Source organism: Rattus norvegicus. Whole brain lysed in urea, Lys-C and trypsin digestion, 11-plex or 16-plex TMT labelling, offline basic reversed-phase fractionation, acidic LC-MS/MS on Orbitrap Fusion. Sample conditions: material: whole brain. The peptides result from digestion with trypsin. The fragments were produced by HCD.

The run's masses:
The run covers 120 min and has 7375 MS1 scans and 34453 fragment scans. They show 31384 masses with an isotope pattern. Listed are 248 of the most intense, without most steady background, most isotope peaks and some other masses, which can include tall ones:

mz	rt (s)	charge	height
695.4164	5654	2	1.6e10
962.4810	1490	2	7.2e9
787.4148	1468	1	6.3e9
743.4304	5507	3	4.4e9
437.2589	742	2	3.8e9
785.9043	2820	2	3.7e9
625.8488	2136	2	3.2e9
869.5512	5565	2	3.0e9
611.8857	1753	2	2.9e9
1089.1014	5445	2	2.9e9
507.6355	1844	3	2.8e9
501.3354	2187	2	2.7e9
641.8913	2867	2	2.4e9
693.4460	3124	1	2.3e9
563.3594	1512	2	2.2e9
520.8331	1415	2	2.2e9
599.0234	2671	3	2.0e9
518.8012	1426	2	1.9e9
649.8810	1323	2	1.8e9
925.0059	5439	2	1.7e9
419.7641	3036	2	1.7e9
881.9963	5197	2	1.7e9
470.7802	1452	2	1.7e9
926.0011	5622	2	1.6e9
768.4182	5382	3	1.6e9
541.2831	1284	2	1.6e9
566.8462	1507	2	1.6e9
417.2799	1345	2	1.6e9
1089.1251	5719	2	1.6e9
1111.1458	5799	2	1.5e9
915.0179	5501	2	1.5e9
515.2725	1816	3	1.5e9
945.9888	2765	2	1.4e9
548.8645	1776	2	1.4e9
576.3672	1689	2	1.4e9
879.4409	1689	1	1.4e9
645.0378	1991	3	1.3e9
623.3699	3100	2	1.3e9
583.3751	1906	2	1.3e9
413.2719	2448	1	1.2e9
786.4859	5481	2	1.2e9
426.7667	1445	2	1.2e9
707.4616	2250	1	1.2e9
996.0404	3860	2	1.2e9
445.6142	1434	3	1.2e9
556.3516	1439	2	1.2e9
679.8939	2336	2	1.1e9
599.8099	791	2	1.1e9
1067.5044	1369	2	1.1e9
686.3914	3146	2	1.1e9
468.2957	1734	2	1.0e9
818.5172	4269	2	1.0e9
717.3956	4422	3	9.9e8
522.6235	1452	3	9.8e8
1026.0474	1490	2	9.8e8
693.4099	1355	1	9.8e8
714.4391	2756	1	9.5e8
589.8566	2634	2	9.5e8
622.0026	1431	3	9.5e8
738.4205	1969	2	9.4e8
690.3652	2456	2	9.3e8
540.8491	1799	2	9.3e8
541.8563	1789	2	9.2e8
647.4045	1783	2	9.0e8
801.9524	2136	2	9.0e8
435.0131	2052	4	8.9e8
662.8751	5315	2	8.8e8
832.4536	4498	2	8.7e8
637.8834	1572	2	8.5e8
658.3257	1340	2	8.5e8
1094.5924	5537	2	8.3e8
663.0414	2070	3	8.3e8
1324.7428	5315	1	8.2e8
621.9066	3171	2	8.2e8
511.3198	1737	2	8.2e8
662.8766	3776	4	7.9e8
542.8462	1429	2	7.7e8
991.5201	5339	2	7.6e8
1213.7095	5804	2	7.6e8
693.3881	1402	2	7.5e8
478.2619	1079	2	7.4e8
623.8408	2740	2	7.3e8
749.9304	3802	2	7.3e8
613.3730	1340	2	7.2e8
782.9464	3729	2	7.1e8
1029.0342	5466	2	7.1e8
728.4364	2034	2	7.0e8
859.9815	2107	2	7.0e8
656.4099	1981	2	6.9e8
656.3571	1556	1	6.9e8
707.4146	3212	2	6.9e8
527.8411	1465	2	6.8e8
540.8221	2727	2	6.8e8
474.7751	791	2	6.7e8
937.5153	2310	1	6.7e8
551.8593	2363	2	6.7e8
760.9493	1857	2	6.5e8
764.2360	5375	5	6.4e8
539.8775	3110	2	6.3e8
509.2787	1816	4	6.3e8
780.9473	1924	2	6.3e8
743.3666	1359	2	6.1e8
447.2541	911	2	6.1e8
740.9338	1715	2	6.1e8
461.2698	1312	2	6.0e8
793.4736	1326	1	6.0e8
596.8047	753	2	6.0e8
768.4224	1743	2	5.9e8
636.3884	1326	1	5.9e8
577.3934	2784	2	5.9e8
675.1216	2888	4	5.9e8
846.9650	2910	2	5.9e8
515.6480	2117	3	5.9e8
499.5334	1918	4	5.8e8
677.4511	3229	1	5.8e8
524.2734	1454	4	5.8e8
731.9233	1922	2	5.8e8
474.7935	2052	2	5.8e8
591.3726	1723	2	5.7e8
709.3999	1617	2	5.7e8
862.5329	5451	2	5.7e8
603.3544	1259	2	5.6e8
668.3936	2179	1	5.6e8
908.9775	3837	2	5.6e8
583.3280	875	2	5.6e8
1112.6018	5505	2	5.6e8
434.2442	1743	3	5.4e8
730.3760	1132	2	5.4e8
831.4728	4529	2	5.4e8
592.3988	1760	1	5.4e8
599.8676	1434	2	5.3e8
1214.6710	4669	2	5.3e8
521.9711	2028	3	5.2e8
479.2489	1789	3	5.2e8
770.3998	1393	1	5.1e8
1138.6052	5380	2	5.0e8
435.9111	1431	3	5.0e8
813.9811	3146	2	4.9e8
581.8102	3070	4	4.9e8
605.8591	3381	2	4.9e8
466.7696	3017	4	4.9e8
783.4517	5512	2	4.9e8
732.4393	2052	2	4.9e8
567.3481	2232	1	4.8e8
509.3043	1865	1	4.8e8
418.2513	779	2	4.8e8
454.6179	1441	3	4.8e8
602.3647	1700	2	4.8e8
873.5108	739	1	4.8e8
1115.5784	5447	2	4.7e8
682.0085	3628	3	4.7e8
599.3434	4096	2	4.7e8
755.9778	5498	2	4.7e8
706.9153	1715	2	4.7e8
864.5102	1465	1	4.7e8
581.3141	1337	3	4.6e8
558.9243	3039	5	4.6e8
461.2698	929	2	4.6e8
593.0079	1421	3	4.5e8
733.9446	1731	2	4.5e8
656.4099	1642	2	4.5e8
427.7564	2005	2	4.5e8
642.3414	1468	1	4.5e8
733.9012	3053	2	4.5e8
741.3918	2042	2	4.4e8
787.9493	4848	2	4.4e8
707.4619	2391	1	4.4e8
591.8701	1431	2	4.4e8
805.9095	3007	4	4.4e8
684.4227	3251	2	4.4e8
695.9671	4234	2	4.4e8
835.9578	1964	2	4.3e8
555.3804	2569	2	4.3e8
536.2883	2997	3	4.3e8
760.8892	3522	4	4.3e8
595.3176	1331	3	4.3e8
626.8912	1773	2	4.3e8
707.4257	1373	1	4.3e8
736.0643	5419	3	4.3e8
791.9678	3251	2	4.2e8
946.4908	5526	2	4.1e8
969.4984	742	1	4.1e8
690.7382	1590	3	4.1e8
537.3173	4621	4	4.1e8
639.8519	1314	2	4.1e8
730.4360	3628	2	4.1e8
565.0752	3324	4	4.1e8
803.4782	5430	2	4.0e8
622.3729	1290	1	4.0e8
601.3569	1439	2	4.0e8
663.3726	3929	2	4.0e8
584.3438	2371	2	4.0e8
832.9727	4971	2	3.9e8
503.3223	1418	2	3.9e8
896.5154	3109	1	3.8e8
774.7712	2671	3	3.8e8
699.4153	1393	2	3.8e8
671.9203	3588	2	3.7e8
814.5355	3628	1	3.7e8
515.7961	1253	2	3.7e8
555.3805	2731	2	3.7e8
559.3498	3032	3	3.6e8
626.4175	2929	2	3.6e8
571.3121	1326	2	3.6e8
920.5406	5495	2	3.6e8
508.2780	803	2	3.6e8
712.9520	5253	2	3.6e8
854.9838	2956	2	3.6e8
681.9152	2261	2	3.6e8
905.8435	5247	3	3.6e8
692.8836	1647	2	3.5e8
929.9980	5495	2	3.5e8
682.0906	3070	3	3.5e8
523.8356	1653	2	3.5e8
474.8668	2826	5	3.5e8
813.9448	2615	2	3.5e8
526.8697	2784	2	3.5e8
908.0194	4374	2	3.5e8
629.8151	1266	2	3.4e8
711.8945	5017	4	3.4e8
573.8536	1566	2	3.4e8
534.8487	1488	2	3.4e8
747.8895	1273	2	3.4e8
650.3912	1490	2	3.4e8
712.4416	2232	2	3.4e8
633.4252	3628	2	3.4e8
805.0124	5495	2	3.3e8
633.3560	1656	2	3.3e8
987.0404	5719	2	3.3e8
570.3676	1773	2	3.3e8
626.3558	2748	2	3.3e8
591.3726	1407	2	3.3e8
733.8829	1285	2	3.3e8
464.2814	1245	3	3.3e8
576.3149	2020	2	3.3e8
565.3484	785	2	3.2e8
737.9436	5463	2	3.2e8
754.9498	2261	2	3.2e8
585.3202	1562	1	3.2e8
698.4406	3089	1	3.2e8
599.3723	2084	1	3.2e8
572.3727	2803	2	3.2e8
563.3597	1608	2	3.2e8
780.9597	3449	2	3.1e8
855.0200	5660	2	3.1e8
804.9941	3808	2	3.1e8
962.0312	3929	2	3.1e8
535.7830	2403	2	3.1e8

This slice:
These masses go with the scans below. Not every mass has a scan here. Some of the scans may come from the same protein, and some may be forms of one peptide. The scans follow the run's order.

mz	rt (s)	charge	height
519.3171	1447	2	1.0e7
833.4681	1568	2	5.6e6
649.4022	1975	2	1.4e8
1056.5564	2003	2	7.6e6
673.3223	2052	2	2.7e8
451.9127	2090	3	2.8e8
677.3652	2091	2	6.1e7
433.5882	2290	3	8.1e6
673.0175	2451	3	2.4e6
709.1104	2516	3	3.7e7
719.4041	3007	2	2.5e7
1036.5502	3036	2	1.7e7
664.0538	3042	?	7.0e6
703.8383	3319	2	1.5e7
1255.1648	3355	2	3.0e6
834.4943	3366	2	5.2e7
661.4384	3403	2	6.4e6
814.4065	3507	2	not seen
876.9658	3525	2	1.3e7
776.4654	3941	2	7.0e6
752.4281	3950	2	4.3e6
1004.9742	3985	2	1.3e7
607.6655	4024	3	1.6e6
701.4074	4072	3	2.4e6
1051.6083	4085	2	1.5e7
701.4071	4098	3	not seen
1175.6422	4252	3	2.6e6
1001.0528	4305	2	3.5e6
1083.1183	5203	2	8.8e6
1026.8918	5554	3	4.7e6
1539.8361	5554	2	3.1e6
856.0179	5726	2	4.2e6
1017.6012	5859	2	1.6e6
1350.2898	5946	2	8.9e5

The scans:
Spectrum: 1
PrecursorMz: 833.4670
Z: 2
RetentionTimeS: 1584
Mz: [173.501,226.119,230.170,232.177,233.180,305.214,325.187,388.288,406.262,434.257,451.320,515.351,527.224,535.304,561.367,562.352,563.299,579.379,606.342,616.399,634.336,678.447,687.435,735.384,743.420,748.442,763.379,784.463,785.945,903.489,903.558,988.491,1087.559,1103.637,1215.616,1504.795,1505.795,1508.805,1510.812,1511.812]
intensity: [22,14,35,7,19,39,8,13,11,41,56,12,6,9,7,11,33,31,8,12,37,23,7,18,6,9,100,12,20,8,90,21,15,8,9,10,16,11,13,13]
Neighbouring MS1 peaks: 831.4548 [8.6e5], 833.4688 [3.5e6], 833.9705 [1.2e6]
First choice: [TMTpro]-EEAEPQVQK[TMTpro] - very high, 99%
Protein: THUMP domain containing 3 (Thumpd3, A0A8I6A2Z6)
Fragment matches: 226.119 PQ internal; 305.214 cleaved tag; 325.187 PQV internal; 406.262 a1; 434.257 b1; 451.320 y1; 535.304 a2; 561.367 y2-H2O; 562.352 y2-NH3; 563.299 b2; 579.379 y2; 606.342 a3; 634.336 b3; 678.447 y3; 735.384 a4; 763.379 b4; 903.558 y5; 988.491 b6; 1087.559 b7; 1103.637 y7; 1215.616 b8

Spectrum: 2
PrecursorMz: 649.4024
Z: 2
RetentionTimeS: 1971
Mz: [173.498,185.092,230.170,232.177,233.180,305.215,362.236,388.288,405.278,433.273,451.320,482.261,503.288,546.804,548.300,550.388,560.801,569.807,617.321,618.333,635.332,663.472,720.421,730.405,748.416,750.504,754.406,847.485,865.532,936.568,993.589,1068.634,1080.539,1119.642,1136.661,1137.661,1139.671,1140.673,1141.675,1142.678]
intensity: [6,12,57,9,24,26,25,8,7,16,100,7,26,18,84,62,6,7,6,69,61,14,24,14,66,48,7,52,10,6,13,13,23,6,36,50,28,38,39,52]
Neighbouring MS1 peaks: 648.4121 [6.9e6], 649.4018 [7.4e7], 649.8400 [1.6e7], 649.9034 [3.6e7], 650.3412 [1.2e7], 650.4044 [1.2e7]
First choice: [TMTpro]-GADSIVK[TMTpro] - very high, 99%
Protein: Metabotropic glutamate receptor 3 (Grm3, P31422)
Fragment matches: 305.215 cleaved tag; 362.236 b1; 405.278 a2; 433.273 b2; 451.320 y1; 548.300 b3; 550.388 y2; 617.321 b4-H2O; 635.332 b4; 663.472 y3; 720.421 a5; 730.405 b5-H2O; 748.416 b5; 750.504 y4; 847.485 b6; 865.532 y5; 936.568 y6

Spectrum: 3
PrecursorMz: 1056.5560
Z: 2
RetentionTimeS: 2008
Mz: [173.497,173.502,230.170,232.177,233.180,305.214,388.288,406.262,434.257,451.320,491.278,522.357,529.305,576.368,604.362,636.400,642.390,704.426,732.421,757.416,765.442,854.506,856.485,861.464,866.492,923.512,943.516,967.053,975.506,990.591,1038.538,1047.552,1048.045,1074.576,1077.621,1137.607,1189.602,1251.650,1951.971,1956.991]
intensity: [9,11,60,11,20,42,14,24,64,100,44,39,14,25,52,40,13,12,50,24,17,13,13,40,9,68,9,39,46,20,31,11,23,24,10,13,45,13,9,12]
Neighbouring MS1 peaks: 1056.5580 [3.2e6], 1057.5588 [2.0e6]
First choice: [TMTpro]-EGLQENVDGTENAK[TMTpro] - very high, 99%
Protein: Solute carrier organic anion transporter family member 1A3 (Slco1a3, P70502) (or a close relative)
Fragment matches: 305.214 cleaved tag; 406.262 a1; 434.257 b1; 451.320 y1; 491.278 b2; 522.357 y2; 576.368 a3; 604.362 b3; 636.400 y3; 704.426 a4; 732.421 b4; 765.442 y4; 861.464 b5; 866.492 y5; 923.512 y6; 975.506 b6; 1038.538 y7; 1047.552 p-H2O²⁺; 1048.045 p-NH3²⁺; 1074.576 b7; 1137.607 y8; 1189.602 b8; 1251.650 y9

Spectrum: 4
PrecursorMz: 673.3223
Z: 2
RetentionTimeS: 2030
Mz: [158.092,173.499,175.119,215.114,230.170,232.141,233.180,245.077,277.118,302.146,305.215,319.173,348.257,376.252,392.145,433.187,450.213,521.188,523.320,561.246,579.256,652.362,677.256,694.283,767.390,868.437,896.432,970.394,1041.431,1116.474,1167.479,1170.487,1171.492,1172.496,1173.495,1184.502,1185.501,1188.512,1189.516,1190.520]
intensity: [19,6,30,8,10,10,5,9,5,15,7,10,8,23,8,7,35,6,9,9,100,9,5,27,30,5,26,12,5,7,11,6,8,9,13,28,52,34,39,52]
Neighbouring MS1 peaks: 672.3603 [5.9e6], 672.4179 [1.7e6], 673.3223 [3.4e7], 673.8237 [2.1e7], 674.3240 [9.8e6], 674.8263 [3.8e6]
First choice: [TMTpro]-AFEDEMSGR - very high, 99%
Protein: Spectrin beta chain (Sptbn1, A6JQC5)
Fragment matches: 158.092 y1-NH3; 175.119 y1; 215.114 y2-NH3; 232.141 y2; 245.077 ED internal; 277.118 FE internal; 302.146 y3-NH3; 305.215 cleaved tag; 319.173 y3; 348.257 a1; 376.252 b1; 392.145 FED internal; 433.187 y4-NH3; 450.213 y4; 521.188 FEDE internal; 523.320 b2; 561.246 y5-H2O; 579.256 y5; 652.362 b3; 677.256 y6-NH3; 694.283 y6; 767.390 b4; 868.437 a5; 896.432 b5; 970.394 y8

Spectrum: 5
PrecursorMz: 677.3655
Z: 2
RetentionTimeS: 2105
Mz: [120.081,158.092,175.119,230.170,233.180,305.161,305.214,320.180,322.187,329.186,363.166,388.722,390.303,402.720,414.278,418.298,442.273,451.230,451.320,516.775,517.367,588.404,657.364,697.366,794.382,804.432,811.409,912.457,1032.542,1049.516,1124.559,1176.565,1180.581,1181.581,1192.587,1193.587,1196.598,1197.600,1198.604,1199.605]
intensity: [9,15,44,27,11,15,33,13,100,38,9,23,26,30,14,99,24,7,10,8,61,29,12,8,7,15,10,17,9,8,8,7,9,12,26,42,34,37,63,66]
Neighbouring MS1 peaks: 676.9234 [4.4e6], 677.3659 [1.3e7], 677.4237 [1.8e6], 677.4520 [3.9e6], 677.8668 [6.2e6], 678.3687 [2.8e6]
First choice: [TMTpro]-HTNFVEFR - very high, 99%
Protein: AP-2 complex subunit sigma (Ap2s1, P62744)
Fragment matches: 120.081 immonium F; 158.092 y1-NH3; 175.119 y1; 305.161 y2-NH3; 305.214 cleaved tag; 322.187 y2; 363.166 TNF internal; 402.720 b4²⁺; 414.278 a1; 442.273 b1; 451.230 y3; 516.775 b6²⁺; 657.364 b3; 697.366 y5; 794.382 y6-NH3; 804.432 b4; 811.409 y6; 912.457 y7; 1032.542 b6

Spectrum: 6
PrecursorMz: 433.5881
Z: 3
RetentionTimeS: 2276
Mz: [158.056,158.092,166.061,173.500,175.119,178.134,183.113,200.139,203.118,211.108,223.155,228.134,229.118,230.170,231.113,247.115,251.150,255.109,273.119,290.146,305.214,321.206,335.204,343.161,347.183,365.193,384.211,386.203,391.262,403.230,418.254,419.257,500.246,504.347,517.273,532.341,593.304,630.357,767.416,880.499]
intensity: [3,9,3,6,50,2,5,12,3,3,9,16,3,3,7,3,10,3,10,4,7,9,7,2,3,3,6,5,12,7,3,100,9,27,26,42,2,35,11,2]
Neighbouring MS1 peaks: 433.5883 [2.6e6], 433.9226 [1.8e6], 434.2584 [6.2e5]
First choice: [TMTpro]-NIHLNLDR - very high, 99%
Protein: RNA-binding protein 8A (Rbm8a, Q27W01)
Fragment matches: 158.092 y1-NH3; 175.119 y1; 200.139 LN-CO internal; 223.155 IH-CO internal; 228.134 LN internal; 229.118 LD internal; 251.150 IH internal; 273.119 y2-NH3; 290.146 y2; 305.214 cleaved tag; 335.204 b3²⁺; 343.161 NLD internal; 365.193 HLN internal; 384.211 y6²⁺; 386.203 y3-NH3; 391.262 a1; 403.230 y3; 419.257 b1; 500.246 y4-NH3; 504.347 a2; 517.273 y4; 532.341 b2; 630.357 y5; 767.416 y6; 880.499 y7

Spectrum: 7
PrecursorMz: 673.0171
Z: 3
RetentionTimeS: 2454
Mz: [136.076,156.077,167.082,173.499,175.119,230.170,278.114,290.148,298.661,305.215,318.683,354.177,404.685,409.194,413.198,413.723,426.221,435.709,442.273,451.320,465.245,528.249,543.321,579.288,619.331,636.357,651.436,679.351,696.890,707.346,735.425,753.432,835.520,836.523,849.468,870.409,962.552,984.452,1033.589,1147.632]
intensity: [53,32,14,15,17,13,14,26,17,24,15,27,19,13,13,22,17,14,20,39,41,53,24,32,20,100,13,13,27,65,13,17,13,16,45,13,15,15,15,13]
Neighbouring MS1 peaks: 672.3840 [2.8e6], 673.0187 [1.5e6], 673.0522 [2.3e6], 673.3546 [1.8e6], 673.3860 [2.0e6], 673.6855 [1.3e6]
First choice: [TMTpro]-C[Carbamidomethyl]NQYNALNVPLHNR - very high, 99%
Protein: Protein phosphatase 1 regulatory subunit 21 (Ppp1r21, F1LYZ8)
Fragment matches: 136.076 immonium Y; 175.119 y1; 278.114 YN internal; 305.215 cleaved tag; 318.683 y5²⁺; 409.194 y3-NH3; 426.221 y3; 465.245 b1; 579.288 b2; 619.331 y5-NH3; 636.357 y5; 679.351 a3; 707.346 b3; 735.425 y6; 849.468 y7; 870.409 b4; 962.552 y8; 984.452 b5; 1033.589 y9; 1147.632 y10

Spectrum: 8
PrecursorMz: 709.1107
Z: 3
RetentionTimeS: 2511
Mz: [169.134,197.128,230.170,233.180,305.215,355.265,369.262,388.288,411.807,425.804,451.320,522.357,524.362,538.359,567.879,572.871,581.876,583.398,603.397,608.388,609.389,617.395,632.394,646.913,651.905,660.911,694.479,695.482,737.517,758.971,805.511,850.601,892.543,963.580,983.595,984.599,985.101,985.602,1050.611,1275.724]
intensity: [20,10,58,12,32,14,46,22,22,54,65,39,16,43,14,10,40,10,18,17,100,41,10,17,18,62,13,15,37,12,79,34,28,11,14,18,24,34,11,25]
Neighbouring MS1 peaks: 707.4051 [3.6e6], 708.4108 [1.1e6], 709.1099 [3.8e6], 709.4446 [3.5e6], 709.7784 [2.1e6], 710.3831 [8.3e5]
First choice: [TMTpro]-K[TMTpro]LPQSASPVSAK[TMTpro] - very high, 99%
Protein: Protein deacetylase HDAC6 (Hdac6, A0A8I6GM68)
Fragment matches: 169.134 PV-CO internal; 197.128 PV internal; 305.215 cleaved tag; 369.262 b1²⁺; 425.804 b2²⁺; 451.320 y1; 522.357 y2; 538.359 b4²⁺; 572.871 b5-H2O²⁺; 581.876 b5²⁺; 608.388 b6-H2O²⁺; 609.389 y3; 617.395 b6²⁺; 651.905 b7-H2O²⁺; 660.911 b7²⁺; 737.517 b1; 758.971 b9²⁺; 805.511 y5; 850.601 b2; 892.543 y6; 963.580 y7; 1050.611 y8; 1275.724 y10

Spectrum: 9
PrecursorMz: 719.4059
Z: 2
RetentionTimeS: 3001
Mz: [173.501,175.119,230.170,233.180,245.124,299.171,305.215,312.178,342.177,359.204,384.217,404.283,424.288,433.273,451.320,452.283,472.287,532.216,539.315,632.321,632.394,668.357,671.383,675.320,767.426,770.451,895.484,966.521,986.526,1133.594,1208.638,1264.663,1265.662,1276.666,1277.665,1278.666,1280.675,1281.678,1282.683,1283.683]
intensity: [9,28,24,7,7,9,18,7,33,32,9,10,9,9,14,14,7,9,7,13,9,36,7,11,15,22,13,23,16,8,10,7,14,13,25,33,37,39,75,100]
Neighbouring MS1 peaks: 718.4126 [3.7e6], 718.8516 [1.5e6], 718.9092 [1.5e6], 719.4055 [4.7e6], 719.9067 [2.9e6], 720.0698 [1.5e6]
First choice: [TMTpro]-FSEVQALPSR - very high, 99%
Protein: Leucine-rich repeat LGI family, member 3 (Lgi3, D3ZN61)
Fragment matches: 175.119 y1; 245.124 y2-NH3; 299.171 VQA internal; 305.215 cleaved tag; 342.177 y3-NH3; 359.204 y3; 424.288 a1; 452.283 b1; 472.287 y4; 539.315 b2; 668.357 b3; 671.383 y6; 767.426 b4; 770.451 y7; 895.484 b5; 966.521 b6; 986.526 y9

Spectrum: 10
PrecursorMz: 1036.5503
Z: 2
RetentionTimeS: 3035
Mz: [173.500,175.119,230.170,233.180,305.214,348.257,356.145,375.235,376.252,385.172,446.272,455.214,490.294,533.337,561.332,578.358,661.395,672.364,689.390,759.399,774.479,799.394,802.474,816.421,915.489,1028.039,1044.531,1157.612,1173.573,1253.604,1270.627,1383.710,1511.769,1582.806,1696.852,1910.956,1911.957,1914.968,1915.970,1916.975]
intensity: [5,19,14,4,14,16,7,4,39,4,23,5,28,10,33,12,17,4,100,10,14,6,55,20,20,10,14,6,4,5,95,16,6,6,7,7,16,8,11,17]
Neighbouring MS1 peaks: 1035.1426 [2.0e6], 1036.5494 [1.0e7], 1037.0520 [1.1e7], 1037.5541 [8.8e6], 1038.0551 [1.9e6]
First choice: [TMTpro]-ANAQIPEEVGPSEASLR - very high, 99%
Protein: Vacuolar ATPase assembly protein VMA22 (Ccdc115, F7FFC1)
Fragment matches: 175.119 y1; 305.214 cleaved tag; 348.257 a1; 356.145 PEE internal; 375.235 y3; 376.252 b1; 385.172 PSEA internal; 446.272 y4; 455.214 PEEV internal; 490.294 b2; 533.337 a3; 561.332 b3; 661.395 a4; 672.364 b4-NH3; 689.390 b4; 759.399 y7; 774.479 a5; 799.394 y8-NH3; 802.474 b5; 816.421 y8; 915.489 y9; 1028.039 p-NH3²⁺; 1044.531 y10; 1157.612 b8; 1173.573 y11; 1253.604 y12-NH3; 1270.627 y12; 1383.710 y13; 1511.769 y14; 1582.806 y15; 1696.852 y16

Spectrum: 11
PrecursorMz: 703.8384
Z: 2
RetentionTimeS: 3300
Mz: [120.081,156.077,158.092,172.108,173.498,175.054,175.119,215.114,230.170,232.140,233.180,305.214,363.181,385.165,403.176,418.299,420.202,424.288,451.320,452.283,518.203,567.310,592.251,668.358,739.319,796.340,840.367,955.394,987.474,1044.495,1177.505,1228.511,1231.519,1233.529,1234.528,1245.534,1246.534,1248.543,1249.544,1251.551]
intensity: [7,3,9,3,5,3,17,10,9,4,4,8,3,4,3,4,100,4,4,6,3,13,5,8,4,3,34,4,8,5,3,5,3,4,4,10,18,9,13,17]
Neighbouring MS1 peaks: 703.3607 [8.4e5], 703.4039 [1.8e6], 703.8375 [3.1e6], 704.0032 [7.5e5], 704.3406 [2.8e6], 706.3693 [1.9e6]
First choice: [TMTpro]-FDTFGDGMGR - very high, 99%
Protein: Metabotropic glutamate receptor 3 (Grm3, P31422)
Fragment matches: 120.081 immonium F; 158.092 y1-NH3; 175.119 y1; 215.114 y2-NH3; 232.140 y2; 305.214 cleaved tag; 363.181 y3; 403.176 y4-NH3; 420.202 y4; 424.288 a1; 452.283 b1; 518.203 y5-NH3; 567.310 b2; 592.251 y6; 668.358 b3; 739.319 y7; 840.367 y8; 955.394 y9; 987.474 b6; 1044.495 b7

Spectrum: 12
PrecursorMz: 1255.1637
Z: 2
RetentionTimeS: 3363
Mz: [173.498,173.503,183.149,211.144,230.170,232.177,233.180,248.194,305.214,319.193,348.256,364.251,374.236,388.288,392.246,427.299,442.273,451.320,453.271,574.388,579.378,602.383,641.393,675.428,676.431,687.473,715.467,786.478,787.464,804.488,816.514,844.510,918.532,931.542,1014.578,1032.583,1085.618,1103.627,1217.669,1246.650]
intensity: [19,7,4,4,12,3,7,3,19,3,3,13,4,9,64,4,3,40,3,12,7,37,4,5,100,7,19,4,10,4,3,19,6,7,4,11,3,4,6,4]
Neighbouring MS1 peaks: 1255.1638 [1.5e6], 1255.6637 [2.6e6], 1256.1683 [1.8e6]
First choice: [TMTpro]-SPLIESTANMENNQPQK[TMTpro] - very high, 99%
Protein: Protein phosphatase 1 regulatory subunit 12A (Ppp1r12a, Q10728)
Fragment matches: 183.149 PL-CO internal; 211.144 PL internal; 305.214 cleaved tag; 364.251 a1; 392.246 b1; 451.320 y1; 453.271 PLIE internal; 574.388 a3; 579.378 y2; 602.383 b3; 676.431 y3; 687.473 a4; 715.467 b4; 786.478 y4-H2O; 787.464 y4-NH3; 804.488 y4; 816.514 a5; 844.510 b5; 918.532 y5; 931.542 b6; 1014.578 b7-H2O; 1032.583 b7; 1085.618 b8-H2O; 1103.627 b8; 1217.669 b9; 1246.650 p-NH3²⁺

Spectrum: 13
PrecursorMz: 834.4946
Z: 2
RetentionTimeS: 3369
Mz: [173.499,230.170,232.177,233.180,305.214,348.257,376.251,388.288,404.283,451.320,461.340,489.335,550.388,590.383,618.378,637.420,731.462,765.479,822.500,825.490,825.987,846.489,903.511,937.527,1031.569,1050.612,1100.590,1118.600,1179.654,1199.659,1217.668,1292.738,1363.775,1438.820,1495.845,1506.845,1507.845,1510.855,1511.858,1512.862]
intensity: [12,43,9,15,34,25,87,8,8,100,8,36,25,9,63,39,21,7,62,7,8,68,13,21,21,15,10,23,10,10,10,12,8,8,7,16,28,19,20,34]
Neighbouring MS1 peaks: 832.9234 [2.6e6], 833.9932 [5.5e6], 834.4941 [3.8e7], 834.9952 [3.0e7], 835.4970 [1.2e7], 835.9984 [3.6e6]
First choice: [TMTpro]-ALELDGQSVK[TMTpro] - very high, 99%
Protein: E3 ubiquitin-protein ligase CHIP (Stub1, A6HD62)
Fragment matches: 305.214 cleaved tag; 348.257 a1; 376.251 b1; 451.320 y1; 461.340 a2; 489.335 b2; 550.388 y2; 590.383 a3; 618.378 b3; 637.420 y3; 731.462 b4; 765.479 y4; 822.500 y5; 825.490 p-H2O²⁺; 825.987 p-NH3²⁺; 846.489 b5; 903.511 b6; 937.527 y6; 1031.569 b7; 1050.612 y7; 1100.590 b8-H2O; 1118.600 b8; 1179.654 y8; 1199.659 b9-H2O; 1217.668 b9; 1292.738 y9

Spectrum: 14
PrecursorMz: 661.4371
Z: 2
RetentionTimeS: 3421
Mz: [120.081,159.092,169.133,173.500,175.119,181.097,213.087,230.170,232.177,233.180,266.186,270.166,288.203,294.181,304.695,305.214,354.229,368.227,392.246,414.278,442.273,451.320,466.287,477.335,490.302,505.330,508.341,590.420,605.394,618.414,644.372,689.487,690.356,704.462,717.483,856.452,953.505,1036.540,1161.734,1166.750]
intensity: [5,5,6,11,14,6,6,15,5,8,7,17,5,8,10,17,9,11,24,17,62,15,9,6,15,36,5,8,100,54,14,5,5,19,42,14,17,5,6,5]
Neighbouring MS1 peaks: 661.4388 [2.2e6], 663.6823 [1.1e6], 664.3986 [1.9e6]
First choice: [TMTpro]-SILVPGK[TMTpro] - low, 50%; [TMTpro]-SLIVPGK[TMTpro] - low, 50%
I/L variants: identical fragment masses.
Protein: Rap1 GTPase-activating protein (Rap1gap, A0A8I5ZN32)
Fragment matches (top candidate): 305.214 cleaved tag; 392.246 b1; 451.320 y1; 477.335 a2; 505.330 b2; 508.341 y2; 590.420 a3; 605.394 y3; 618.414 b3; 689.487 a4; 704.462 y4; 717.483 b4

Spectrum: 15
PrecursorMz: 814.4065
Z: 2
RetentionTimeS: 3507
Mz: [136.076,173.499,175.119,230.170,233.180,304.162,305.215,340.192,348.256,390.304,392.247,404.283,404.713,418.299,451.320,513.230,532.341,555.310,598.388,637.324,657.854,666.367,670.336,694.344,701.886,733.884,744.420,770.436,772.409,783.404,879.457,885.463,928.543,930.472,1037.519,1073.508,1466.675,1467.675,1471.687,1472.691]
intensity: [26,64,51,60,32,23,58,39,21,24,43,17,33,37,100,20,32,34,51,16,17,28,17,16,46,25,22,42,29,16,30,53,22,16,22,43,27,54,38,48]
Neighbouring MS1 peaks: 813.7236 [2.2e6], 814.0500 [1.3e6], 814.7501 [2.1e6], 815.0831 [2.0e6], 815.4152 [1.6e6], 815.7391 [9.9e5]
First choice: [TMTpro]-SYPMFPAPEER - very high, 99%
Protein: Cleavage and polyadenylation specificity factor subunit 2 (Cpsf2, A0A0G2KA08)
Fragment matches: 136.076 immonium Y; 175.119 y1; 304.162 y2; 305.215 cleaved tag; 392.247 b1; 513.230 y4-NH3; 555.310 b2; 783.404 b4; 930.472 b5; 1073.508 y9

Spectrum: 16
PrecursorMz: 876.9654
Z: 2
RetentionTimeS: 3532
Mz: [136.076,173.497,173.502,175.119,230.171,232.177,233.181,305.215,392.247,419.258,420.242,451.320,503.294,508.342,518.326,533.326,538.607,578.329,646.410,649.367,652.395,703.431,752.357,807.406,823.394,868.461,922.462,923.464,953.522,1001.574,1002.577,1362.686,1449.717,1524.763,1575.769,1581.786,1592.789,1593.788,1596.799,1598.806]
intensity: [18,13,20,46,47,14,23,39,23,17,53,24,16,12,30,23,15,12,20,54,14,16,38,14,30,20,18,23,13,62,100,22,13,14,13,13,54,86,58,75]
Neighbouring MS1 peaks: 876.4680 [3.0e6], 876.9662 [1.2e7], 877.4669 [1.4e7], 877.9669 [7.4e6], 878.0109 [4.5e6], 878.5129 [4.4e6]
First choice: [TMTpro]-SGGMDAVQTVTGGLR - high, 90%
Protein: EH-domain containing 4 (Ehd4, F7F1H3)
Fragment matches: 175.119 y1; 305.215 cleaved tag; 392.247 b1; 503.294 y5; 752.357 b5; 823.394 b6; 868.461 p-NH3²⁺; 922.462 b7; 1001.574 y10

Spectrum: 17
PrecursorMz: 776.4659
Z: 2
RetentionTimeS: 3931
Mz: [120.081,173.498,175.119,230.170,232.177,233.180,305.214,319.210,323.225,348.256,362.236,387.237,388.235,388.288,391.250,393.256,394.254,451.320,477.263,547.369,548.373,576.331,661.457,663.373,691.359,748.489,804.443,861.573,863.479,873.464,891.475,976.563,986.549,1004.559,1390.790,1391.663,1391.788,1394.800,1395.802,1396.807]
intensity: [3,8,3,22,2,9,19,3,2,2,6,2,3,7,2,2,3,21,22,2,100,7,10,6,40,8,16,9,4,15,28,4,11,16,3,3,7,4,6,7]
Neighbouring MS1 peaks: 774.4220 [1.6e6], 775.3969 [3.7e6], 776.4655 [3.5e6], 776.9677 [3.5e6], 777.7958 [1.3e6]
First choice: [TMTpro]-GDVDLSLPK[TMTpro] - low, 50%; [TMTpro]-GDVDISLPK[TMTpro] - low, 50%
I/L variants: identical fragment masses.
Protein: AHNAK nucleoprotein (Ahnak, A0ABK0LFP9)
Fragment matches (top candidate): 305.214 cleaved tag; 362.236 b1; 451.320 y1; 477.263 b2; 548.373 y2; 576.331 b3; 661.457 y3; 691.359 b4; 748.489 y4; 804.443 b5; 861.573 y5; 863.479 a6; 873.464 b6-H2O; 891.475 b6; 976.563 a7; 986.549 b7-H2O; 1004.559 b7

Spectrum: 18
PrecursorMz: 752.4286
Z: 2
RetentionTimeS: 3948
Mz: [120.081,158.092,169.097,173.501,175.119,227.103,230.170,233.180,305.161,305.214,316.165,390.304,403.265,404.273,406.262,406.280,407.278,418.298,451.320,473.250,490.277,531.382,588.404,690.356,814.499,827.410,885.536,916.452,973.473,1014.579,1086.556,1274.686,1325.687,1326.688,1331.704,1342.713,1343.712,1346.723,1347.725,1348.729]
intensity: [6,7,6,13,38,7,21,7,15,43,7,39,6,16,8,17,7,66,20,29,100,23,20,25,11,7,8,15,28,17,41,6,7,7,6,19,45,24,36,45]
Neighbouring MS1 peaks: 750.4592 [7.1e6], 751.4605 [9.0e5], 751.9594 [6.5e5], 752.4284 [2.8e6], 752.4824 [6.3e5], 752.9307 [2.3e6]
First choice: [TMTpro]-ILGPEAEPAFR - very high, 99%
Protein: Glutathione peroxidase (Gpx8, D3ZPW7)
Fragment matches: 120.081 immonium F; 158.092 y1-NH3; 169.097 PA internal; 175.119 y1; 227.103 PE internal; 305.161 y2-NH3; 305.214 cleaved tag; 316.165 PAF internal; 390.304 a1; 418.298 b1; 473.250 y4-NH3; 490.277 y4; 531.382 b2; 588.404 b3; 690.356 y6; 814.499 b5; 885.536 b6; 916.452 y8; 973.473 y9; 1014.579 b7; 1086.556 y10

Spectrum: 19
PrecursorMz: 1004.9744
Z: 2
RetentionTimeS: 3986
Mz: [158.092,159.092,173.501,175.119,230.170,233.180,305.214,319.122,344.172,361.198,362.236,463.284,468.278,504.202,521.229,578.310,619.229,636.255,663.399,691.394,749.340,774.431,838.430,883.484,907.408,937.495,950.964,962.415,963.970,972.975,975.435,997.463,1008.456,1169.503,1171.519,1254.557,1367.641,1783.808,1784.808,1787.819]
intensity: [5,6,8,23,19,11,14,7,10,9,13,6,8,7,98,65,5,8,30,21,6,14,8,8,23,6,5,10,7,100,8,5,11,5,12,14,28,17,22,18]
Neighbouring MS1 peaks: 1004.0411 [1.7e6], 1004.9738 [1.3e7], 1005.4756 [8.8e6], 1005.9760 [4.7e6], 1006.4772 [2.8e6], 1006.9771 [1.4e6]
First choice: [TMTpro]-GTDIM[Oxidation]YTGTLDC[Carbamidomethyl]WR - very high, 99%
Protein: ADP/ATP translocase 2 (Slc25a5, Q09073)
Fragment matches: 158.092 y1-NH3; 159.092 immonium W; 175.119 y1; 305.214 cleaved tag; 344.172 y2-NH3; 361.198 y2; 362.236 b1; 463.284 b2; 504.202 y3-NH3; 521.229 y3; 578.310 b3; 619.229 y4-NH3; 636.255 y4; 663.399 a4; 691.394 b4; 749.340 y5; 774.431 b5-CH4SO; 838.430 b5; 907.408 y7; 937.495 b6-CH4SO; 972.975 p-CH4SO²⁺; 1008.456 y8; 1171.519 y9; 1254.557 y10-CH4SO; 1367.641 y11-CH4SO

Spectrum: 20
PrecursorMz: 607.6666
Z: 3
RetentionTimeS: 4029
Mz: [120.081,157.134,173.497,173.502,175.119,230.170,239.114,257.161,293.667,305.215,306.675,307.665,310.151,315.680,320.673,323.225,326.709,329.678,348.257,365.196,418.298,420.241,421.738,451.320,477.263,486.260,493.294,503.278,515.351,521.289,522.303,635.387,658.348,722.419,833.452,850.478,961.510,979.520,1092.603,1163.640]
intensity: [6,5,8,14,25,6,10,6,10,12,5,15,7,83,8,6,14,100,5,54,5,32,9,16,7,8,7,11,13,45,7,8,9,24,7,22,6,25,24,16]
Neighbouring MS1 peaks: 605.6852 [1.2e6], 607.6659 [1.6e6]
First choice: [TMTpro]-DTHALEQSLTFVR - very high, 99%
Protein: a variant or close relative of Metabotropic glutamate receptor 3 (Grm3, P31422)
Fragment matches: 120.081 immonium F; 175.119 y1; 239.114 TH internal; 257.161 y2-NH3; 305.215 cleaved tag; 310.151 THA internal; 320.673 b3-H2O²⁺; 329.678 b3²⁺; 365.196 b4²⁺; 420.241 b1; 421.738 b5²⁺; 486.260 b6²⁺; 493.294 a2; 503.278 b2-H2O; 521.289 b2; 522.303 y4; 635.387 y5; 658.348 b3; 722.419 y6; 833.452 y7-NH3; 850.478 y7; 961.510 y8-H2O; 979.520 y8; 1092.603 y9; 1163.640 y10

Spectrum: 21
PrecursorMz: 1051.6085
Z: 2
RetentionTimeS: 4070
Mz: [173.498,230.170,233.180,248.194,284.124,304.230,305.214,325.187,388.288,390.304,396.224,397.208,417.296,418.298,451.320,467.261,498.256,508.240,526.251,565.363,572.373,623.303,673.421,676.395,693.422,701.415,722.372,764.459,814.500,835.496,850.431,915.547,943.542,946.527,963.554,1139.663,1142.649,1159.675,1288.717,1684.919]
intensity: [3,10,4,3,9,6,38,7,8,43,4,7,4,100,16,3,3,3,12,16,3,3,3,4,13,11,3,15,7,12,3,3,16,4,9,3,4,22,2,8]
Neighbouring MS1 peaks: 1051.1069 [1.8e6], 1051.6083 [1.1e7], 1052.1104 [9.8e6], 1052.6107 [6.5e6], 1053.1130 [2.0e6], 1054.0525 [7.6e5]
First choice: [TMTpro]-LPGELEPVQAAQNK[TMTpro] - very high, 99%
Protein: Eukaryotic translation initiation factor 3 subunit G (Eif3g, Q5RK09)
Fragment matches: 284.124 PGE internal; 305.214 cleaved tag; 325.187 PVQ internal; 390.304 a1; 396.224 PVQA internal; 397.208 PGEL internal; 418.298 b1; 451.320 y1; 467.261 PVQAA internal; 526.251 PGELE internal; 565.363 y2; 572.373 b3; 623.303 PGELEP internal; 673.421 a4; 676.395 y3-NH3; 693.422 y3; 701.415 b4; 764.459 y4; 814.500 b5; 835.496 y5; 915.547 a6; 943.542 b6; 946.527 y6-NH3; 963.554 y6; 1139.663 b8; 1142.649 y8-NH3; 1159.675 y8; 1288.717 y9; 1684.919 y13

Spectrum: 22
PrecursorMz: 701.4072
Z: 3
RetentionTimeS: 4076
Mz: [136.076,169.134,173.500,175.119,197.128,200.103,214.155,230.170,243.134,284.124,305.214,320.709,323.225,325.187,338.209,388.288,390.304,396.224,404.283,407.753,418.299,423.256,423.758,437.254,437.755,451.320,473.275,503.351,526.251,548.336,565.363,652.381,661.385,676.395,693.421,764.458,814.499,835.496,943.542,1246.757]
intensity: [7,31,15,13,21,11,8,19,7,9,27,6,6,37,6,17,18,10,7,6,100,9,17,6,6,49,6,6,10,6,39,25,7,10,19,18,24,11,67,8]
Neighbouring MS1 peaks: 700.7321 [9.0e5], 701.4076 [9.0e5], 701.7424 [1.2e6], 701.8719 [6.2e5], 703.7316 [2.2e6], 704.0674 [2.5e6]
Same neutral mass as scan 21, at another charge and at about the same time. Shared peaks include scan 21's b1, b5, b6, y1, y2, y3, y4 and y5.
First choice: [TMTpro]-LPGELEPVQAAQNK[TMTpro] - very high, 99%
Protein: Eukaryotic translation initiation factor 3 subunit G (Eif3g, Q5RK09)
Fragment matches: 169.134 PV-CO internal; 197.128 PV internal; 200.103 QA internal; 243.134 EL internal; 284.124 PGE internal; 305.214 cleaved tag; 325.187 PVQ internal; 390.304 a1; 396.224 PVQA internal; 418.299 b1; 451.320 y1; 526.251 PGELE internal; 548.336 y2-NH3; 565.363 y2; 676.395 y3-NH3; 693.421 y3; 764.458 y4; 814.499 b5; 835.496 y5; 943.542 b6

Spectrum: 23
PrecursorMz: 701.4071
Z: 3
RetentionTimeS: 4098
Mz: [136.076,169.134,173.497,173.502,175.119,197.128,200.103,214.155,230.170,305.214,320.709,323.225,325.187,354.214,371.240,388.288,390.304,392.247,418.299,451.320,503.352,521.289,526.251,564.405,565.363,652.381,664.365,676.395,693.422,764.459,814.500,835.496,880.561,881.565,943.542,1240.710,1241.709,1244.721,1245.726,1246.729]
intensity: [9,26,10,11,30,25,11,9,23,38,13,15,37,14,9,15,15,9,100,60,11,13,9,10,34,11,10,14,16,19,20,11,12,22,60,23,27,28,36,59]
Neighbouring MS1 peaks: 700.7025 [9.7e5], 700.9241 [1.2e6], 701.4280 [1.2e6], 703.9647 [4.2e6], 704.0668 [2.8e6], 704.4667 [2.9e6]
Same precursor as scan 22 and at about the same time. The peaks in common include that scan's b1, b5, b6, y1, y2, y3, y4 and y5.
First choice: [TMTpro]-LPGELEPVQAAQNK[TMTpro] - very high, 99%
Protein: Eukaryotic translation initiation factor 3 subunit G (Eif3g, Q5RK09)
Fragment matches: 305.214 cleaved tag; 325.187 PVQ internal; 390.304 a1; 418.299 b1; 451.320 y1; 526.251 PGELE internal; 565.363 y2; 676.395 y3-NH3; 693.422 y3; 764.459 y4; 814.500 b5; 835.496 y5; 943.542 b6

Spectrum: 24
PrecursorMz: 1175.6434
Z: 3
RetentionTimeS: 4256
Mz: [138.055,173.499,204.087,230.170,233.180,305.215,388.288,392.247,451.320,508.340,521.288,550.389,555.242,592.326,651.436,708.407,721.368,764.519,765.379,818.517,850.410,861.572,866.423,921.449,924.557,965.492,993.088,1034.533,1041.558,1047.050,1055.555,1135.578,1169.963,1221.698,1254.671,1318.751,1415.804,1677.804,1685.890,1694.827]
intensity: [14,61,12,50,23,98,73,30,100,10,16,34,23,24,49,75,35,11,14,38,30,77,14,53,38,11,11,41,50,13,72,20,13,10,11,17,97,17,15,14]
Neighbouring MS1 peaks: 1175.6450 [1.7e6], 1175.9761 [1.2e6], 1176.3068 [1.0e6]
First choice: [TMTpro]-SEAEEAITSFNGHK[TMTpro]PPGSSEPITVK[TMTpro] - very high, 99%
Protein: ELAV-like protein 1 (Elavl1, B5DF91)
Fragment matches: 305.215 cleaved tag; 392.247 b1; 451.320 y1; 521.288 b2; 550.389 y2; 555.242 PPGSSE internal; 592.326 b3; 651.436 y3; 708.407 y11²⁺; 721.368 b4; 764.519 y4; 850.410 b5; 861.572 y5; 921.449 b6; 924.557 y12²⁺; 993.088 y13²⁺; 1034.533 b7; 1047.050 b14-NH3²⁺; 1055.555 b14²⁺; 1135.578 b8; 1169.963 p-NH3³⁺; 1221.698 y9; 1318.751 y10; 1415.804 y11; 1677.804 b13

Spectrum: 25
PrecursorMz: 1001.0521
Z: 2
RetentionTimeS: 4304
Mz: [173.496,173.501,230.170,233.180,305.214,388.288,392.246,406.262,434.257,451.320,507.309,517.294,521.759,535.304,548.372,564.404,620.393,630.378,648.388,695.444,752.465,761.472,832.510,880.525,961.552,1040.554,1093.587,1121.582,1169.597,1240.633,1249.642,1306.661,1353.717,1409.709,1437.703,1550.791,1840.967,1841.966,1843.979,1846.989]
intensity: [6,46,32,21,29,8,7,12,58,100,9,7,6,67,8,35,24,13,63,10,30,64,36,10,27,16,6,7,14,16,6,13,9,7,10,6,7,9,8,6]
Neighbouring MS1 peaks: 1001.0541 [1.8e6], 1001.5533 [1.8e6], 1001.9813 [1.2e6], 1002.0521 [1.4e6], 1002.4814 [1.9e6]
First choice: [TMTpro]-ETILAEC[Carbamidomethyl]QGMIK[TMTpro] - very high, 99%
Protein: Cullin-5 (Cul5, Q9JJ31)
Fragment matches: 305.214 cleaved tag; 406.262 a1; 434.257 b1; 451.320 y1; 507.309 a2; 517.294 b2-H2O; 535.304 b2; 564.404 y2; 620.393 a3; 630.378 b3-H2O; 648.388 b3; 695.444 y3; 752.465 y4; 761.472 b4; 832.510 b5; 880.525 y5; 961.552 b6; 1040.554 y6; 1093.587 a7; 1121.582 b7; 1169.597 y7; 1240.633 y8; 1249.642 b8; 1306.661 b9; 1353.717 y9; 1409.709 a10; 1437.703 b10; 1550.791 b11

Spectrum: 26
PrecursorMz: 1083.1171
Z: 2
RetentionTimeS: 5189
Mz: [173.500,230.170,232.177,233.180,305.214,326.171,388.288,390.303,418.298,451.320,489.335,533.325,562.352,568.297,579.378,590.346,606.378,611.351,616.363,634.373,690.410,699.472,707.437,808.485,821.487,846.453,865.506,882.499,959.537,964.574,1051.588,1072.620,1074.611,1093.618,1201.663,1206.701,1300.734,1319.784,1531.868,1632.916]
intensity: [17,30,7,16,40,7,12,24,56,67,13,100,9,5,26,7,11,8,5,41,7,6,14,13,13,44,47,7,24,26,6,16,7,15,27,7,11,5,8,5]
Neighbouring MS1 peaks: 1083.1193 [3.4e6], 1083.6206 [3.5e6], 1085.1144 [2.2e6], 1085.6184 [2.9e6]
First choice: [TMTpro]-LDTPDLLEVGTQQK[TMTpro] - very high, 99%
Protein: Intercellular adhesion molecule 1 (Icam1, Q00238)
Fragment matches: 305.214 cleaved tag; 326.171 PDL internal; 390.303 a1; 418.298 b1; 451.320 y1; 533.325 b2; 562.352 y2-NH3; 568.297 PDLLE internal; 579.378 y2; 606.378 a3; 616.363 b3-H2O; 634.373 b3; 690.410 y3-NH3; 707.437 y3; 808.485 y4; 846.453 b5; 865.506 y5; 959.537 b6; 964.574 y6; 1072.620 b7; 1074.611 p-NH3²⁺; 1093.618 y7; 1201.663 b8; 1206.701 y8; 1300.734 b9; 1319.784 y9; 1531.868 y11; 1632.916 y12

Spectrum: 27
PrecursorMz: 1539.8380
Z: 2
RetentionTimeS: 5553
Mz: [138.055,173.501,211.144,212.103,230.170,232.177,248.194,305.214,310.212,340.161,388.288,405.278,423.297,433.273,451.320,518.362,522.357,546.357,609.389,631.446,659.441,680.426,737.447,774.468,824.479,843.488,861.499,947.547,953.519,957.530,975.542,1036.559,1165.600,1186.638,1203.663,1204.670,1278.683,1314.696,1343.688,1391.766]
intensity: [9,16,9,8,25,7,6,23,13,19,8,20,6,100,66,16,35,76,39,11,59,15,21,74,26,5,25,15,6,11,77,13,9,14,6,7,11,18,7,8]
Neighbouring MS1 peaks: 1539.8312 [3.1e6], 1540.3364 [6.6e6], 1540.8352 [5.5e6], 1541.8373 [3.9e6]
First choice: [TMTpro]-QLIDSNPNQPLVILEM[Oxidation]ESGASAK[TMTpro] - very high, 99%
Protein: Alanine--tRNA ligase, cytoplasmic (Aars1, P50475)
Fragment matches: 211.144 PL internal; 212.103 NP internal; 305.214 cleaved tag; 310.212 PLV internal; 340.161 PNQ internal; 405.278 a1; 423.297 PLVI internal; 433.273 b1; 451.320 y1; 518.362 a2; 522.357 y2; 546.357 b2; 609.389 y3; 631.446 a3; 659.441 b3; 680.426 y4; 737.447 y5; 774.468 b4; 824.479 y6; 843.488 b5-H2O; 861.499 b5; 947.547 a6; 953.519 y7; 957.530 b6-H2O; 975.542 b6; 1036.559 y8-CH4SO; 1165.600 y9-CH4SO; 1186.638 b8; 1278.683 y10-CH4SO; 1314.696 b9; 1391.766 y11-CH4SO

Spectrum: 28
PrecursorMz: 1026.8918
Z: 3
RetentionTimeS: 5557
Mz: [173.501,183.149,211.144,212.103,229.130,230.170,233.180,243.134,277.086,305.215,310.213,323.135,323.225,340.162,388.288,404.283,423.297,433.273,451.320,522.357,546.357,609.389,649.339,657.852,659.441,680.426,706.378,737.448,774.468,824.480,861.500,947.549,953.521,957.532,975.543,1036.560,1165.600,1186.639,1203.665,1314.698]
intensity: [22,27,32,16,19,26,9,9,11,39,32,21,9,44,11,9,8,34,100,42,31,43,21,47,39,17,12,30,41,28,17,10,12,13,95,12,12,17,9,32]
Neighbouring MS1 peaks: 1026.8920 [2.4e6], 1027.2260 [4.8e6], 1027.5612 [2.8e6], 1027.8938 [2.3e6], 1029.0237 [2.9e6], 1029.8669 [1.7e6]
The same neutral mass as scan 27, at another charge and at about the same time. The peaks in common include scan 27's b9, y1, y2, y3, y4, y5, y6 and y7.
First choice: [TMTpro]-QLIDSNPNQPLVILEM[Oxidation]ESGASAK[TMTpro] - very high, 99%
Protein: Alanine--tRNA ligase, cytoplasmic (Aars1, P50475)
Fragment matches: 183.149 PL-CO internal; 211.144 PL internal; 212.103 NP internal; 243.134 LE internal; 277.086 EM[Oxidation] internal; 305.215 cleaved tag; 310.213 PLV internal; 340.162 PNQ internal; 423.297 PLVI internal; 433.273 b1; 451.320 y1; 522.357 y2; 546.357 b2; 609.389 y3; 659.441 b3; 680.426 y4; 737.448 y5; 774.468 b4; 824.480 y6; 861.500 b5; 947.549 a6; 953.521 y7; 957.532 b6-H2O; 975.543 b6; 1036.560 y8-CH4SO; 1165.600 y9-CH4SO; 1186.639 b8; 1314.698 b9

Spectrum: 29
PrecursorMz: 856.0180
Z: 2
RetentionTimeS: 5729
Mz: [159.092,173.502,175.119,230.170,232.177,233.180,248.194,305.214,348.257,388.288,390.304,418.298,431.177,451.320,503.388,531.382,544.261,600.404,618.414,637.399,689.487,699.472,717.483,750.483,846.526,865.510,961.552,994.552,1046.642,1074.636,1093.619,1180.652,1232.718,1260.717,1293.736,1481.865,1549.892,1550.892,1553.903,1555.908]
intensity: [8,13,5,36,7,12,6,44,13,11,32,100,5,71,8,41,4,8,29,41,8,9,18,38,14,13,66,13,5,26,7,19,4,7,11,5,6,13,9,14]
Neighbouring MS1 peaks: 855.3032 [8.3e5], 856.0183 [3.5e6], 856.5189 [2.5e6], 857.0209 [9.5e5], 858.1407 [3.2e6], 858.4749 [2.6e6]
First choice: [TMTpro]-LISVEDLWK[TMTpro] - very high, 99%
Protein: Stromal interaction molecule 1 (Stim1, P84903)
Fragment matches: 159.092 immonium W; 305.214 cleaved tag; 390.304 a1; 418.298 b1; 431.177 SVED internal; 451.320 y1; 503.388 a2; 531.382 b2; 600.404 b3-H2O; 618.414 b3; 637.399 y2; 689.487 a4; 699.472 b4-H2O; 717.483 b4; 750.483 y3; 846.526 b5; 865.510 y4; 961.552 b6; 994.552 y5; 1046.642 a7; 1074.636 b7; 1093.619 y6; 1180.652 y7; 1232.718 a8; 1260.717 b8; 1293.736 y8

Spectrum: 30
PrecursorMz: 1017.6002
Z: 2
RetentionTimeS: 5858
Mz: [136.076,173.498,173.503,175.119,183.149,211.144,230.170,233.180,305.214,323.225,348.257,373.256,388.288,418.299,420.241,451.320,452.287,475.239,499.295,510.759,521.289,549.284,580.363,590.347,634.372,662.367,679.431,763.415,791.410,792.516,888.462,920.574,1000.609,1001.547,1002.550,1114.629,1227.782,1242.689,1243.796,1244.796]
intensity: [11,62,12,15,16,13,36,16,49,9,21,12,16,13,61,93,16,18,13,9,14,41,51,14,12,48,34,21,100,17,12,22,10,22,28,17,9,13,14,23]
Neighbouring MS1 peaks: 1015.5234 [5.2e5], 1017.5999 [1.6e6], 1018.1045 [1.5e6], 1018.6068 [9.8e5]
First choice: [TMTpro]-DELEPLIQLVEK[TMTpro] - very high, 99%
Protein: Something about silencing protein 10 (Utp3, Q6AXX4)
Fragment matches: 183.149 PL-CO internal; 211.144 PL internal; 305.214 cleaved tag; 420.241 b1; 451.320 y1; 452.287 PLIQ internal; 521.289 a2; 549.284 b2; 580.363 y2; 634.372 a3; 662.367 b3; 679.431 y3; 763.415 a4; 791.410 b4; 792.516 y4; 888.462 b5; 920.574 y5; 1001.547 b6; 1114.629 b7; 1242.689 b8; 1243.796 y8

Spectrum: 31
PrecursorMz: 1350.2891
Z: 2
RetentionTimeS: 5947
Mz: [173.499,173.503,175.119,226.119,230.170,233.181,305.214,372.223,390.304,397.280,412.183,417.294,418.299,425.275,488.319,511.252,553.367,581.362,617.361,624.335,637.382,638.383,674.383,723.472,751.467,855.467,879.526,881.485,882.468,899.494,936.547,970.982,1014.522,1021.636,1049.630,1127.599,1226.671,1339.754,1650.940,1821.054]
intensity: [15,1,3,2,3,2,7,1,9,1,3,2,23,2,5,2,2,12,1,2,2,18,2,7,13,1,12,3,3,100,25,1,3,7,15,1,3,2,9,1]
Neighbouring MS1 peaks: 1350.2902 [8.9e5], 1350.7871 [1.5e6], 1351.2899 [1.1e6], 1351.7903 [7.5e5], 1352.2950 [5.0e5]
First choice: [TMTpro]-LYGIQGIPTLIVLDPQGEVITR - very high, 99%
Protein: Nucleoredoxin (Nxn, A0A8I6A4C2)
Fragment matches: 175.119 y1; 226.119 PQ internal; 305.214 cleaved tag; 372.223 y3-NH3; 390.304 a1; 412.183 PQGE internal; 418.299 b1; 425.275 IPTL internal; 488.319 y4; 511.252 PQGEV internal; 553.367 a2; 581.362 b2; 617.361 y5; 624.335 PQGEVI internal; 638.383 b3; 674.383 y6; 723.472 a4; 751.467 b4; 879.526 b5; 881.485 y8-H2O; 882.468 y8-NH3; 899.494 y8; 936.547 b6; 1014.522 y9; 1021.636 a7; 1049.630 b7; 1127.599 y10; 1226.671 y11; 1339.754 y12; 1650.940 y15; 1821.054 y17

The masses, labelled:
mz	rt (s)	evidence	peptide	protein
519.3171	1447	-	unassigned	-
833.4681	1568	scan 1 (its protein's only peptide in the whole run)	[TMTpro]-EEAEPQVQK[TMTpro]	Thumpd3 (rests on one peptide)
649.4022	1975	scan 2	[TMTpro]-GADSIVK[TMTpro]	Grm3
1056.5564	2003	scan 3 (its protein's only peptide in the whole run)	[TMTpro]-EGLQENVDGTENAK[TMTpro]	Slco1a3 (or a close relative) (rests on one peptide)
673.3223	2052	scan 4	[TMTpro]-AFEDEMSGR	Sptbn1
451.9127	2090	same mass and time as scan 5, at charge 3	[TMTpro]-HTNFVEFR	Ap2s1
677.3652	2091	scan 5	[TMTpro]-HTNFVEFR	Ap2s1
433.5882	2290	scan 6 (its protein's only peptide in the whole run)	[TMTpro]-NIHLNLDR	Rbm8a (rests on one peptide)
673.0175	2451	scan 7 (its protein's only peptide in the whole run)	[TMTpro]-C[Carbamidomethyl]NQYNALNVPLHNR	Ppp1r21 (rests on one peptide)
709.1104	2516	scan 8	[TMTpro]-K[TMTpro]LPQSASPVSAK[TMTpro]	Hdac6
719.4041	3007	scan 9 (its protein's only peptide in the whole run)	[TMTpro]-FSEVQALPSR	Lgi3 (rests on one peptide)
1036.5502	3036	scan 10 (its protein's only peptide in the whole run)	[TMTpro]-ANAQIPEEVGPSEASLR	Ccdc115 (rests on one peptide)
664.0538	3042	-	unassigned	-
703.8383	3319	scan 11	[TMTpro]-FDTFGDGMGR	Grm3
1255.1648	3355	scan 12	[TMTpro]-SPLIESTANMENNQPQK[TMTpro]	Ppp1r12a
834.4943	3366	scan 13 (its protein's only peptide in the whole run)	[TMTpro]-ALELDGQSVK[TMTpro]	Stub1 (rests on one peptide)
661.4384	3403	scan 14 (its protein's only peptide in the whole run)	[TMTpro]-SILVPGK[TMTpro] (I or L uncertain)	Rap1gap (rests on one peptide)
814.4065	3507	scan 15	[TMTpro]-SYPMFPAPEER	Cpsf2
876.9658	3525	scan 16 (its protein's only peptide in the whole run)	[TMTpro]-SGGMDAVQTVTGGLR	Ehd4 (rests on one peptide)
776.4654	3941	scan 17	[TMTpro]-GDVDLSLPK[TMTpro] (I or L uncertain)	Ahnak
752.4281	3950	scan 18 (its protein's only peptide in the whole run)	[TMTpro]-ILGPEAEPAFR	Gpx8 (rests on one peptide)
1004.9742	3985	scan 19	[TMTpro]-GTDIM[Oxidation]YTGTLDC[Carbamidomethyl]WR	Slc25a5
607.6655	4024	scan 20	[TMTpro]-DTHALEQSLTFVR	a variant or close relative of Grm3
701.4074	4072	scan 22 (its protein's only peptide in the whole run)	[TMTpro]-LPGELEPVQAAQNK[TMTpro]	Eif3g (rests on one peptide)
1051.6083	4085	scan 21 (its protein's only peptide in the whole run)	[TMTpro]-LPGELEPVQAAQNK[TMTpro]	Eif3g (rests on one peptide)
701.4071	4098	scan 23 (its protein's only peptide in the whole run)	[TMTpro]-LPGELEPVQAAQNK[TMTpro]	Eif3g (rests on one peptide)
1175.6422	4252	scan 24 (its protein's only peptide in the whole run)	[TMTpro]-SEAEEAITSFNGHK[TMTpro]PPGSSEPITVK[TMTpro]	Elavl1 (rests on one peptide)
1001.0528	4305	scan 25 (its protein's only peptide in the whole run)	[TMTpro]-ETILAEC[Carbamidomethyl]QGMIK[TMTpro]	Cul5 (rests on one peptide)
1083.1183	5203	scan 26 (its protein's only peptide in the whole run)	[TMTpro]-LDTPDLLEVGTQQK[TMTpro]	Icam1 (rests on one peptide)
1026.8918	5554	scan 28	[TMTpro]-QLIDSNPNQPLVILEM[Oxidation]ESGASAK[TMTpro]	Aars1
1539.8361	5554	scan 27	[TMTpro]-QLIDSNPNQPLVILEM[Oxidation]ESGASAK[TMTpro]	Aars1
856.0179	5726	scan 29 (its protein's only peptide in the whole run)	[TMTpro]-LISVEDLWK[TMTpro]	Stim1 (rests on one peptide)
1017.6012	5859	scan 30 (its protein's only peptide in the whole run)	[TMTpro]-DELEPLIQLVEK[TMTpro]	Utp3 (rests on one peptide)
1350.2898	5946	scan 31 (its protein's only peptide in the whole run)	[TMTpro]-LYGIQGIPTLIVLDPQGEVITR	Nxn (rests on one peptide)

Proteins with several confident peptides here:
- Scans 2, 11 and 20: 3 peptides of Metabotropic glutamate receptor 3 (Grm3, P31422) or of its close relatives.